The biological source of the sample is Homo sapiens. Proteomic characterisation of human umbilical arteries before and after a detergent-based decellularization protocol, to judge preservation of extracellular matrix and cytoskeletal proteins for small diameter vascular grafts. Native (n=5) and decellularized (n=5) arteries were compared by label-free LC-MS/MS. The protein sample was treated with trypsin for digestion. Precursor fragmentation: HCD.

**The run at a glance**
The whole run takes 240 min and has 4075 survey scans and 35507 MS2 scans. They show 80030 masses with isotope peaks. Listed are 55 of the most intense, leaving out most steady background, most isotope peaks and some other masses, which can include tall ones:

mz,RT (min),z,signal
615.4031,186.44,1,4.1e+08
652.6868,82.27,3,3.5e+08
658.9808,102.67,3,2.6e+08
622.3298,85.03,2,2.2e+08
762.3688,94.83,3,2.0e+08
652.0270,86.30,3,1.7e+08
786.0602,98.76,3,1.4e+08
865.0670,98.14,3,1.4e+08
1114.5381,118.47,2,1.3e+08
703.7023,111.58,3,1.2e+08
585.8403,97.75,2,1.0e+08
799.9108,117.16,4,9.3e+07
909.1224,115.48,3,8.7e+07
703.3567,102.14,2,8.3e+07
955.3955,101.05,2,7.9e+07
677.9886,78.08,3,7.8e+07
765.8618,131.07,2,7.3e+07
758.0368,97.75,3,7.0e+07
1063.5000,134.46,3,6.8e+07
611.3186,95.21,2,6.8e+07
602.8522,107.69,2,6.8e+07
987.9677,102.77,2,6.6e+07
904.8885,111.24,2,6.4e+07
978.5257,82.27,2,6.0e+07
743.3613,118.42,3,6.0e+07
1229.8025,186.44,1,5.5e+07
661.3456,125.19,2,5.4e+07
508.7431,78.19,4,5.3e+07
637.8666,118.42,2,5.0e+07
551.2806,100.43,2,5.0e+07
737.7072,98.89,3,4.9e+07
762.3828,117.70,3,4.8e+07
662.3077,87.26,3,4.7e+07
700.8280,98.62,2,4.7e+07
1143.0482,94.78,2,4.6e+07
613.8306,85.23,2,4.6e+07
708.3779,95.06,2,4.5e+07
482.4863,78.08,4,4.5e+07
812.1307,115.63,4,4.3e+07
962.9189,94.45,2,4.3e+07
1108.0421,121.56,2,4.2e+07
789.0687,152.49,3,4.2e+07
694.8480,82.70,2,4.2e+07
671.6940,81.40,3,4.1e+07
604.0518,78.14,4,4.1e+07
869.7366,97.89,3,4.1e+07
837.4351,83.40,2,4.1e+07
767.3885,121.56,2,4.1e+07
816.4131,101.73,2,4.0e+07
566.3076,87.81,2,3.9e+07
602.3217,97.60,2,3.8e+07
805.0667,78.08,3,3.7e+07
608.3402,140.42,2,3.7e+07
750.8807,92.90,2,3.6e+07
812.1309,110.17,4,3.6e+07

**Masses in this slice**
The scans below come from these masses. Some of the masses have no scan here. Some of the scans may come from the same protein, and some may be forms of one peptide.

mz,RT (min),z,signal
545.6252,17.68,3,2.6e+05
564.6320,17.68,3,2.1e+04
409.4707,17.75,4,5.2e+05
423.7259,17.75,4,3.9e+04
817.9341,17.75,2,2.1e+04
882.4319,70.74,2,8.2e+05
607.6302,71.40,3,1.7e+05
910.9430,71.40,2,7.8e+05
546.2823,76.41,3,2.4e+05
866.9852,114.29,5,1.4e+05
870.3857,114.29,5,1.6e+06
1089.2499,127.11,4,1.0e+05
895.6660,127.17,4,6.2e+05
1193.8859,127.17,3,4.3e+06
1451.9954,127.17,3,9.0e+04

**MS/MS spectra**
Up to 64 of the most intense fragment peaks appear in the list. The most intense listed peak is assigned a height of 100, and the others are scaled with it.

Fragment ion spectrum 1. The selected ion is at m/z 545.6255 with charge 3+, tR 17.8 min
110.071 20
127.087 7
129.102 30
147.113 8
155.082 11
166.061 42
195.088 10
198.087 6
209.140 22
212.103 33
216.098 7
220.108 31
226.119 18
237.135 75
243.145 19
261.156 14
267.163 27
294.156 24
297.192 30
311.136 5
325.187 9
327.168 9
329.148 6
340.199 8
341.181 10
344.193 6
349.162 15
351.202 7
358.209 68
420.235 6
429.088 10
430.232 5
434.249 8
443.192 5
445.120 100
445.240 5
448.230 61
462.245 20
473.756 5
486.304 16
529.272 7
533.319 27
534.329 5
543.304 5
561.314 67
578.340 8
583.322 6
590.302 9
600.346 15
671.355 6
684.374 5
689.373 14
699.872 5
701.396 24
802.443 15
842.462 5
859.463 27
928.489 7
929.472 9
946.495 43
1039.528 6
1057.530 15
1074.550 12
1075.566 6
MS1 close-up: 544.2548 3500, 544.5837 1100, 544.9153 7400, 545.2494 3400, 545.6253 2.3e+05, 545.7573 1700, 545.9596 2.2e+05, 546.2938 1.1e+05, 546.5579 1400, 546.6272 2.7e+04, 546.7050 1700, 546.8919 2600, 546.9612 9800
Call: VHGPGIQSGTTNKPNK
Conf.: 99%
Peak annotations: 147.113: y1, 261.156: y2, 358.209: y3, 486.304: y4, 600.346: y5, 701.396: y6, 351.202: y6^2, 802.443: y7, 859.463: y8, 430.232: y8^2, 946.495: y9, 473.756: y9^2, 1074.550: y10, 671.355: y13^2, 699.872: y14^2, 237.135: b2, 294.156: b3, 448.230: b5, 561.314: b6, 689.373: b7, 129.102: y1-H2O, 243.145: y2-H2O, 340.199: y3-H2O, 341.181: y3-NH3, 583.322: y5-NH3, 684.374: y6-NH3, 928.489: y9-H2O, 929.472: y9-NH3, 1057.530: y10-NH3, 529.272: y10-NH3^2, 543.304: b6-H2O, 209.140: a2, 420.235: a5, 533.319: a6, 127.087: internal GP-CO, 155.082: internal GP, 195.088: internal HG, 198.087: internal QS-H2O, 212.103: internal PN, 216.098: internal QS, 325.187: internal GPGI, 344.193: internal TNK, 349.162: internal HGPG, 445.240: internal TTNK, 110.071: immonium H

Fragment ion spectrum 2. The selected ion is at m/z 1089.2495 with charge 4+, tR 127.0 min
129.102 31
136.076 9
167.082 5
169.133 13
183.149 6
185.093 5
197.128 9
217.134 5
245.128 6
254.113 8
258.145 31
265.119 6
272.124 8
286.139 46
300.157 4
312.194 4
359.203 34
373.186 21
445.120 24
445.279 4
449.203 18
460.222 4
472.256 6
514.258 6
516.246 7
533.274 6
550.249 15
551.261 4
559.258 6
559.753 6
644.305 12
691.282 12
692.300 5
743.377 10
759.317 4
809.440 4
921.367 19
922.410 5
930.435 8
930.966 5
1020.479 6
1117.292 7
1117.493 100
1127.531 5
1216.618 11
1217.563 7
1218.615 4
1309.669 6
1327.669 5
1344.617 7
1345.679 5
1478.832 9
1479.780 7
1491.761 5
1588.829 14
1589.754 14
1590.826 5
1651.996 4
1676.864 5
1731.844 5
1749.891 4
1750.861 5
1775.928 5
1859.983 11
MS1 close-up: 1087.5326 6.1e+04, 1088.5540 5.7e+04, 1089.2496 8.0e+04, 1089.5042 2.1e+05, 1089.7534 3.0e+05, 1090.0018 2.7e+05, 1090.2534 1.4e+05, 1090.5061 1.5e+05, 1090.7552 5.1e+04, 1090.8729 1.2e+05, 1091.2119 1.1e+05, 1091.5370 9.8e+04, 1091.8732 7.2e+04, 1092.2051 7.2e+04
Call: (+57.02)-VEYTPYEEGLHSVDVTYDGSPVPSSPFQVPVTEGC(+57.02)DPSR
Conf.: 40%
Peak annotations: 359.203: y3, 691.282: y6, 921.367: y8, 1117.493: y10, 559.258: y10^2, 1344.617: y12, 930.435: y17^2, 286.139: b2, 449.203: b3, 550.249: b4, 245.128: y2-NH3, 129.102: a1, 258.145: a2, 167.082: internal SP-H2O, 169.133: internal PV-CO, 185.093: internal SP, 197.128: internal PV, 254.113: internal PSS-H2O, 265.119: internal YT, 272.124: internal PSS, 300.157: internal EGL, 373.186: internal PFQ, 460.222: internal SPFQ, 472.256: internal PFQV, 516.246: internal PSSPF, 644.305: internal PSSPFQ, 136.076: immonium Y

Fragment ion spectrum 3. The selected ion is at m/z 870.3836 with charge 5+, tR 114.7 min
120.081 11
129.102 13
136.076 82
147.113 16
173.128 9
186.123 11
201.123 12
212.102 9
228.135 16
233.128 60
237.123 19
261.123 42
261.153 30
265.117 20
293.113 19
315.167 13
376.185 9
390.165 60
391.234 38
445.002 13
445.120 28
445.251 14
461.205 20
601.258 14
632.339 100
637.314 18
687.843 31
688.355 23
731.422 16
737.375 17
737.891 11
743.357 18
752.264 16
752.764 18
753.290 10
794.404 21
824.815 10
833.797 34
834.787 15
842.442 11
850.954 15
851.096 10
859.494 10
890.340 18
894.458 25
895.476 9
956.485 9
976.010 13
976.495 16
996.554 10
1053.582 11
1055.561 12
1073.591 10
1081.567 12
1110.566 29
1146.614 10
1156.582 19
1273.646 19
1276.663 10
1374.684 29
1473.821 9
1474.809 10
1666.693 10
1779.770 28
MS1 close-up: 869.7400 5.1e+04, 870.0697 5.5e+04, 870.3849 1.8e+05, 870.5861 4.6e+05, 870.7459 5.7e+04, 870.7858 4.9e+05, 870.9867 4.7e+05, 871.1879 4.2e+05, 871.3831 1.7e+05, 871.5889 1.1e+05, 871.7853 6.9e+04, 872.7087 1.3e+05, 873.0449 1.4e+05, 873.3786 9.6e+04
Call: MSCM(+15.99)DNKDGSCSVEYIPYEAGTYSLNVTYGGHQVPGSPFK
Conf.: 60%
Alternative assignments: M(+15.99)SCMDNKDGSCSVEYIPYEAGTYSLNVTYGGHQVPGSPFK 30%
Peak annotations (best match): 147.113: y1, 391.234: y3, 632.339: y6, 1110.566: y11, 1273.646: y12, 637.314: y12^2, 1374.684: y13, 687.843: y13^2, 737.375: y14^2, 794.404: y15^2, 850.954: y16^2, 894.458: y17^2, 752.264: b14^2, 833.797: b15^2, 890.340: b16^2, 129.102: y1-H2O, 842.442: y8-NH3, 173.128: internal SL-CO, 201.123: internal SL, 228.135: internal LN, 233.128: internal PY-CO, 237.123: internal TY-CO, 261.123: internal PY, 265.117: internal TY, 293.113: internal EY, 315.167: internal SLN, 390.165: internal PYE, 461.205: internal PYEA, 120.081: immonium F, 136.076: immonium Y, 752.764: b14^2 13C

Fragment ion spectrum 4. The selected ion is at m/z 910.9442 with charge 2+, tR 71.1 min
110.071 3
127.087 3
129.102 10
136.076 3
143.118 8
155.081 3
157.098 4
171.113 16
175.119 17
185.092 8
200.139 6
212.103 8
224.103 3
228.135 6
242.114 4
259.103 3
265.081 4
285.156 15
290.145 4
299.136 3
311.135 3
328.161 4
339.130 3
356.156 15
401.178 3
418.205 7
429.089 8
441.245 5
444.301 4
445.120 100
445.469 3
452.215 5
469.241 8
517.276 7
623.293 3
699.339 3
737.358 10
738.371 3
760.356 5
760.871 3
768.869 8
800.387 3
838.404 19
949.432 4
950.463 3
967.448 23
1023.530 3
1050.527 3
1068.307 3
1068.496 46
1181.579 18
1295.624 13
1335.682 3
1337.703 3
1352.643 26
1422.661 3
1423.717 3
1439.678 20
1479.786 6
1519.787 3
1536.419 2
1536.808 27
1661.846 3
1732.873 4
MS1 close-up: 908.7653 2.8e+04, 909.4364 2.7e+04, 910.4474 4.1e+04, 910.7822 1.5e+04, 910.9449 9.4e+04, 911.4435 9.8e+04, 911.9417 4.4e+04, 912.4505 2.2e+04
Call: none found

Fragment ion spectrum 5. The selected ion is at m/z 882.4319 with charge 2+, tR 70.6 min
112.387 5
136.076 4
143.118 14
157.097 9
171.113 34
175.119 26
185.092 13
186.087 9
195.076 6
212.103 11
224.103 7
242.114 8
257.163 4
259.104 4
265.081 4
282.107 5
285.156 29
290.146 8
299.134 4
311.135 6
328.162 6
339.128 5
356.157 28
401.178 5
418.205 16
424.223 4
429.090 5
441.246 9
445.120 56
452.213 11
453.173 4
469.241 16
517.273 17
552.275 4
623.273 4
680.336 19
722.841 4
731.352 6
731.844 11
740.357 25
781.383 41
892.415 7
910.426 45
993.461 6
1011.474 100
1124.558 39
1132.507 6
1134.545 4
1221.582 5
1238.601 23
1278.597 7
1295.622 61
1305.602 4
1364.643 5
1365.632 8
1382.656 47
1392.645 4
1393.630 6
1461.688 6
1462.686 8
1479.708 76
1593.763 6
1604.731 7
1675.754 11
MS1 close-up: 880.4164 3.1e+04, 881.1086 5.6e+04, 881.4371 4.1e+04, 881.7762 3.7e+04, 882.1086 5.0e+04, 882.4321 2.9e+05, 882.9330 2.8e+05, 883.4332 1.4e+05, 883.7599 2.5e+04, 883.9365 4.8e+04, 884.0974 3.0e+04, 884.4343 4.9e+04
Call: VANPSGNLTETYVQDR
Conf.: 99%
Peak annotations: 175.119: y1, 290.146: y2, 418.205: y3, 517.273: y4, 680.336: y5, 781.383: y6, 910.426: y7, 1011.474: y8, 1124.558: y9, 1238.601: y10, 1295.622: y11, 1382.656: y12, 1479.708: y13, 740.357: y13^2, 1593.763: y14, 171.113: b2, 285.156: b3, 469.241: b5, 401.178: y3-NH3, 892.415: y7-H2O, 993.461: y8-H2O, 1221.582: y10-NH3, 1278.597: y11-NH3, 1364.643: y12-H2O, 1365.632: y12-NH3, 1461.688: y13-H2O, 1462.686: y13-NH3, 731.352: y13-H2O^2, 731.844: y13-NH3^2, 452.213: b5-NH3, 623.273: b7-NH3, 143.118: a2, 257.163: a3, 441.246: a5, 157.097: internal PS-CO, 185.092: internal PS, 186.087: internal AN, 212.103: internal NP, 224.103: internal PSG-H2O, 242.114: internal PSG, 259.104: internal SGN, 299.134: internal NPS, 356.157: internal NPSG, 136.076: immonium Y

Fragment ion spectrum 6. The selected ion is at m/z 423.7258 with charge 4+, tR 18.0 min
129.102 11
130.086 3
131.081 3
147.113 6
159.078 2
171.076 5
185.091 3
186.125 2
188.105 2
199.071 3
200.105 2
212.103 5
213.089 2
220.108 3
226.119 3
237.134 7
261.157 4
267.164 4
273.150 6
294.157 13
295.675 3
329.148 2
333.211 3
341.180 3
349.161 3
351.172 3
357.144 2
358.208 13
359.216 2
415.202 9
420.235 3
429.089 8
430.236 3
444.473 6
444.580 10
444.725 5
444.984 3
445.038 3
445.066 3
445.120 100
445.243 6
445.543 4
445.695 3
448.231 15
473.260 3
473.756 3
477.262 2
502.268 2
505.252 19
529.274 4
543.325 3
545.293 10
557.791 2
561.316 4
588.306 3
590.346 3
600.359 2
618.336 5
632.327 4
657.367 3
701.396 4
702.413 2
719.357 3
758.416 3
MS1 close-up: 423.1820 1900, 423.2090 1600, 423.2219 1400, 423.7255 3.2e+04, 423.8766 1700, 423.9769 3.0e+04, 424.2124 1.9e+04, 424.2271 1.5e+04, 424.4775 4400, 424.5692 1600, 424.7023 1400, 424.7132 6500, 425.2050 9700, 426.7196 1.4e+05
Compared with scan 1, this peptide measures about 57.02 Da heavier. Recurring here: that scan's b2, b3, b5, b6, y1, y2 and y3. Shifted by that mass, divided by the ion's charge: that scan's y4 to 543.325, y5 to 657.367, y6 to 758.416, y9^2 to 502.268.
Call: VHGPGIQSGTTNK(+57.02)PNK
Conf.: 85%
Peak annotations: 147.113: y1, 261.157: y2, 131.081: y2^2, 358.208: y3, 543.325: y4, 657.367: y5, 758.416: y6, 430.236: y7^2, 502.268: y9^2, 237.134: b2, 294.157: b3, 448.231: b5, 561.316: b6, 129.102: y1-H2O, 130.086: y1-NH3, 341.180: y3-NH3, 420.235: a5, 212.103: internal GPG, 349.161: internal HGPG

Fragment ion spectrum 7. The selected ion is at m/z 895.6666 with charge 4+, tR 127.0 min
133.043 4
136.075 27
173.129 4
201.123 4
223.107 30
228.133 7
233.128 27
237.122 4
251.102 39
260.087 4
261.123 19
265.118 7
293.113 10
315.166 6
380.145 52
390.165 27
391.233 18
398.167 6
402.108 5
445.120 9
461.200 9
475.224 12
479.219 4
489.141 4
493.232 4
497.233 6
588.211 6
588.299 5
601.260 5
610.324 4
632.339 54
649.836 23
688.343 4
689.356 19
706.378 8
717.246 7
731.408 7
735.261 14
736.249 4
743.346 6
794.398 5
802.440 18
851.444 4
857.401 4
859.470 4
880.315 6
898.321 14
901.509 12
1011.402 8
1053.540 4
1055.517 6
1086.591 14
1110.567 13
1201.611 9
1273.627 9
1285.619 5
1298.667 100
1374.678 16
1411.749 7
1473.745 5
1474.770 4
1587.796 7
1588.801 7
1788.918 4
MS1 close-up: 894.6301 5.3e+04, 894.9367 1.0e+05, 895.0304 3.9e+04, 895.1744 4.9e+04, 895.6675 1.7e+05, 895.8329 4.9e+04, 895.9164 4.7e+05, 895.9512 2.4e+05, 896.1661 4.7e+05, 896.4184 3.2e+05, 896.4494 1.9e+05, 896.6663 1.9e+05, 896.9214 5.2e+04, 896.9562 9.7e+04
Call: DGSC(+57.02)SVEYIPYEAGTYSLNVTYGGHQVPGSPFK
Conf.: 90%
Peak annotations: 391.233: y3, 632.339: y6, 731.408: y7, 859.470: y8, 1053.540: y10, 1110.567: y11, 1273.627: y12, 1374.678: y13, 1473.745: y14, 1587.796: y15, 794.398: y15^2, 260.087: b3, 735.261: b7, 898.321: b8, 1011.402: b9, 402.108: b4-H2O, 489.141: b5-H2O, 588.211: b6-H2O, 717.246: b7-H2O, 880.315: b8-H2O, 315.166: internal SLN, 390.165: internal PYE, 461.200: internal PYEA, 133.043: immonium C(cam), 136.075: immonium Y, 1588.801: y15 13C

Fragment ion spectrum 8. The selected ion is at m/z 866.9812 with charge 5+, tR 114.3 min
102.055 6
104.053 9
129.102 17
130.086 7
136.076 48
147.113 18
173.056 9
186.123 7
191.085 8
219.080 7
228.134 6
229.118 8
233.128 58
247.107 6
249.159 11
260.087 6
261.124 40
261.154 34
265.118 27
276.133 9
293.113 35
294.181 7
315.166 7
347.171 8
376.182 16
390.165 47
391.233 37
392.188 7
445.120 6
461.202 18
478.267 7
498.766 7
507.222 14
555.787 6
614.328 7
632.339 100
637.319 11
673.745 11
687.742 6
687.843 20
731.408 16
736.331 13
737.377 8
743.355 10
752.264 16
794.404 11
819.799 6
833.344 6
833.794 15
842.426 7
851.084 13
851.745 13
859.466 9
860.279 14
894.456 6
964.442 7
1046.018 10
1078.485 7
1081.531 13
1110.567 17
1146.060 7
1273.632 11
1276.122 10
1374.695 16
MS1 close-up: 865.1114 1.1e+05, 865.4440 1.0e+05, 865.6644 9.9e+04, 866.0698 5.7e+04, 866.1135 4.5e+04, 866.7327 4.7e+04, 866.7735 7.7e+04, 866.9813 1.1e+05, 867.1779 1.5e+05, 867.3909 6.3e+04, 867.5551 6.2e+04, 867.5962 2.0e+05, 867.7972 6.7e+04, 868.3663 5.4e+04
Compared with scan 7, the neutral mass is about 751.23 Da heavier. The peaks in common include that scan's y3, y6, y7, y8, y11, y12 and y15^2.
Call: SC(+57.02)M(+15.99)DNKDGSC(+57.02)SVEYIPYEAGTYSLNVTYGGHQVPGSPFK
Conf.: 75%
Alternative assignments: SC(+57.02)MDNKDGSC(+57.02)SVEYIP(+15.99)YEAGTYSLNVTYGGHQVPGSPFK 15%
Peak annotations (best match): 147.113: y1, 294.181: y2, 391.233: y3, 478.267: y4, 632.339: y6, 731.408: y7, 859.466: y8, 498.766: y9^2, 1110.567: y11, 555.787: y11^2, 1273.632: y12, 637.319: y12^2, 687.843: y13^2, 737.377: y14^2, 794.404: y15^2, 894.456: y17^2, 752.264: b6, 129.102: y1-H2O, 130.086: y1-NH3, 614.328: y6-H2O, 1046.018: y20-H2O^2, 1081.531: y21-H2O^2, 1146.060: y22-H2O^2, 1276.122: y24-H2O^2, 173.056: internal DG, 228.134: internal LN, 229.118: internal VE, 233.128: internal PY-CO, 247.107: internal TY-H2O, 260.087: internal DGS, 261.124: internal PY, 265.118: internal TY, 293.113: internal EY, 315.166: internal SLN, 390.165: internal PYE, 461.202: internal PYEA, 102.055: immonium E, 104.053: immonium M, 136.076: immonium Y

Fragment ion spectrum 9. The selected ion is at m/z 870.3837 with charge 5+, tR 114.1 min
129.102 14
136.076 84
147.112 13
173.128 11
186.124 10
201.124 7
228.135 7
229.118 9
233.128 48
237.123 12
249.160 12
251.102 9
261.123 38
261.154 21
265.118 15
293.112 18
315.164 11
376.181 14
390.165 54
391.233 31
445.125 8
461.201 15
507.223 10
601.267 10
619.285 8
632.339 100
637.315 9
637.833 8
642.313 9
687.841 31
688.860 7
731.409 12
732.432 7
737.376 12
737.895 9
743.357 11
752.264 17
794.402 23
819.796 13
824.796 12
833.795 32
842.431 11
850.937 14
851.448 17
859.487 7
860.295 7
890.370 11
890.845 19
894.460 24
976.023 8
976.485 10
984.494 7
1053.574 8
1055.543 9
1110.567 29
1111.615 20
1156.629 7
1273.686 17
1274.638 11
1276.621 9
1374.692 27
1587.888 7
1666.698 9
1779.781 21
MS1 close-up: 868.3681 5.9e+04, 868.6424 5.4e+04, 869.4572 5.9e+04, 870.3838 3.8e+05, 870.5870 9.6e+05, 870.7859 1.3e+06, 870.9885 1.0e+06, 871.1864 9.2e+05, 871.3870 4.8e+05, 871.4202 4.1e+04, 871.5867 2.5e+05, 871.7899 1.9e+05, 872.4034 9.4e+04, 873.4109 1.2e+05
Compared with scan 7, the neutral mass is about 768.24 Da heavier. Recurring here: that scan's y3, y6, y7, y11 and y15^2.
Call: MSCM(+15.99)DNKDGSCSVEYIPYEAGTYSLNVTYGGHQVPGSPFK
Conf.: 65%
Alternative assignments: M(+15.99)SCMDNKDGSCSVEYIPYEAGTYSLNVTYGGHQVPGSPFK 20%
Peak annotations (best match): 147.112: y1, 391.233: y3, 632.339: y6, 731.409: y7, 1110.567: y11, 637.315: y12^2, 687.841: y13^2, 737.376: y14^2, 794.402: y15^2, 850.937: y16^2, 894.460: y17^2, 752.264: b14^2, 833.795: b15^2, 129.102: y1-H2O, 842.431: y8-NH3, 824.796: b15-H2O^2, 173.128: internal SL-CO, 201.124: internal SL, 228.135: internal LN, 229.118: internal VE, 233.128: internal PY-CO, 237.123: internal TY-CO, 251.102: internal YS, 261.123: internal PY, 265.118: internal TY, 293.112: internal EY, 315.164: internal SLN, 390.165: internal PYE, 461.201: internal PYEA, 136.076: immonium Y

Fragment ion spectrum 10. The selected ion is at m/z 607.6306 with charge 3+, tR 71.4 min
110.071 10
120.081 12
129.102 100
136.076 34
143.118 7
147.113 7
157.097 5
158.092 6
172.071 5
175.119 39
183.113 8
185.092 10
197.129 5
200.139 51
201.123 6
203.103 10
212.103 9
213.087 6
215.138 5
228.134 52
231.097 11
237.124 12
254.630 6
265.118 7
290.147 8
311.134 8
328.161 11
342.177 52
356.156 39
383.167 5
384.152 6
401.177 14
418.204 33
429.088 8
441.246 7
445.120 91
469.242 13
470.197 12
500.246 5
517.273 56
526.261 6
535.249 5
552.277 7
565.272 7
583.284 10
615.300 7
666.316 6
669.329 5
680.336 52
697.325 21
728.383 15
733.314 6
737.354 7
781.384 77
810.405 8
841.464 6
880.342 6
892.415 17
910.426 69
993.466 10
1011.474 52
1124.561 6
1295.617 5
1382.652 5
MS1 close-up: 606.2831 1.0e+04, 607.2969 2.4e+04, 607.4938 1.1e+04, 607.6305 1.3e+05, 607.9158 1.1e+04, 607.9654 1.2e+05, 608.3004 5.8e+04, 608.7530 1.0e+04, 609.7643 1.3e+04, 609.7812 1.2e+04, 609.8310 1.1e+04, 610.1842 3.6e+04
Relative to scan 5, this peptide measures about 57.02 Da heavier. Shared peaks include scan 5's y4, y5, y6, y7, y8, y9, y11 and y12. Shifted by that mass: scan 5's b2 to 228.134, b3 to 342.177, b5 to 526.261.
Call: (+57.02)-VANPSGNLTETYVQDR
Conf.: 90%
Peak annotations: 175.119: y1, 290.147: y2, 418.204: y3, 517.273: y4, 680.336: y5, 781.384: y6, 910.426: y7, 1011.474: y8, 1124.561: y9, 1295.617: y11, 1382.652: y12, 157.097: b1, 228.134: b2, 342.177: b3, 526.261: b5, 583.284: b6, 697.325: b7, 810.405: b8, 158.092: y1-NH3, 401.177: y3-NH3, 500.246: y4-NH3, 892.415: y7-H2O, 993.466: y8-H2O, 565.272: b6-H2O, 129.102: a1, 200.139: a2, 669.329: a7, 172.071: internal GN, 185.092: internal PS, 197.129: internal LT-H2O, 203.103: internal TE-CO, 212.103: internal NP, 213.087: internal TE-H2O, 215.138: internal LT, 231.097: internal TE, 237.124: internal TY-CO, 265.118: internal TY, 356.156: internal NPSG, 469.242: internal PSGNL, 136.076: immonium Y

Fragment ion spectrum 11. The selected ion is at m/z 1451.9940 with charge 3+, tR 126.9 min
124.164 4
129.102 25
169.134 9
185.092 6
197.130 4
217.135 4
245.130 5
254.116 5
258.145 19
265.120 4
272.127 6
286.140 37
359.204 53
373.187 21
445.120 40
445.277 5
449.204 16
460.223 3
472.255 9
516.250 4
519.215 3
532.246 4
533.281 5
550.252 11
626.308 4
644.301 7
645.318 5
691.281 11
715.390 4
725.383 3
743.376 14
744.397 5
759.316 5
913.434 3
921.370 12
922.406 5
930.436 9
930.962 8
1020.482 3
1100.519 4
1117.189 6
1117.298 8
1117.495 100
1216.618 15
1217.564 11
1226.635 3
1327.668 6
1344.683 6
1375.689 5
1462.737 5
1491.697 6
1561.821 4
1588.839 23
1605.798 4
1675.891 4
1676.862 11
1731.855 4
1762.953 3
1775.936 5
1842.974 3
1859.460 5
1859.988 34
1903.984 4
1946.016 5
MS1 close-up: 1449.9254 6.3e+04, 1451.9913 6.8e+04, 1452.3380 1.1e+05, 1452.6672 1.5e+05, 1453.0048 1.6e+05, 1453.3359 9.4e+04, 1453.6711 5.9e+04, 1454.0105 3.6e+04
Call: (+57.02)-VEYTPYEEGLHSVDVTYDGSPVPSSPFQVPVTEGC(+57.02)DPSR
Conf.: 40%
Peak annotations: 359.204: y3, 691.281: y6, 921.370: y8, 1117.495: y10, 1491.697: y13, 930.436: y17^2, 1100.519: y21^2, 286.140: b2, 449.204: b3, 550.252: b4, 532.246: b4-H2O, 129.102: a1, 258.145: a2, 169.134: internal PV-CO, 185.092: internal SP, 197.130: internal PV, 217.135: internal PF-CO, 245.130: internal PF, 254.116: internal PSS-H2O, 265.120: internal YT, 272.127: internal PSS, 373.187: internal PFQ, 460.223: internal SPFQ, 472.255: internal PFQV, 644.301: internal PSSPFQ

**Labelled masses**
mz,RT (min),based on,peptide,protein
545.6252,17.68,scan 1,VHGPGIQSGTTNKPNK,FLNA
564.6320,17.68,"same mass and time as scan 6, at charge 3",VHGPGIQSGTTNK(+57.02)PNK,FLNA
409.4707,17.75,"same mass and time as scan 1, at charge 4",VHGPGIQSGTTNKPNK,FLNA
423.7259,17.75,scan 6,VHGPGIQSGTTNK(+57.02)PNK,FLNA
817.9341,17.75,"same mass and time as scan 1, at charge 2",VHGPGIQSGTTNKPNK,FLNA
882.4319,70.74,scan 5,VANPSGNLTETYVQDR,FLNA
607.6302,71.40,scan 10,(+57.02)-VANPSGNLTETYVQDR,FLNA
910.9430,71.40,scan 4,not assigned,-
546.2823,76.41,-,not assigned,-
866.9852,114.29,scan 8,SC(+57.02)M(+15.99)DNKDGSC(+57.02)SVEYIPYEAGTYSLNVTYGGHQVPGSPFK (site uncertain),FLNA
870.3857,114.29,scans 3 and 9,MSCM(+15.99)DNKDGSCSVEYIPYEAGTYSLNVTYGGHQVPGSPFK (site uncertain),FLNA
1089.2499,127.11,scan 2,(+57.02)-VEYTPYEEGLHSVDVTYDGSPVPSSPFQVPVTEGC(+57.02)DPSR (only a guess),"FLNA, if the peptide is right"
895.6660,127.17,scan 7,DGSC(+57.02)SVEYIPYEAGTYSLNVTYGGHQVPGSPFK,FLNA
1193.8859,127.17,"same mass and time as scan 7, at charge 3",DGSC(+57.02)SVEYIPYEAGTYSLNVTYGGHQVPGSPFK,FLNA
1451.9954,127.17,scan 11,(+57.02)-VEYTPYEEGLHSVDVTYDGSPVPSSPFQVPVTEGC(+57.02)DPSR (only a guess),"FLNA, if the peptide is right"

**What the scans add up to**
- Scans 1, 3, 5, 6, 7, 8, 9 and 10: 5 peptides of Filamin-A (FLNA, P21333). These scans cover residues 1297-1312, 1360-1375 and 1400-1439 of its 2647 residues. Scans 2 and 11 may belong here too.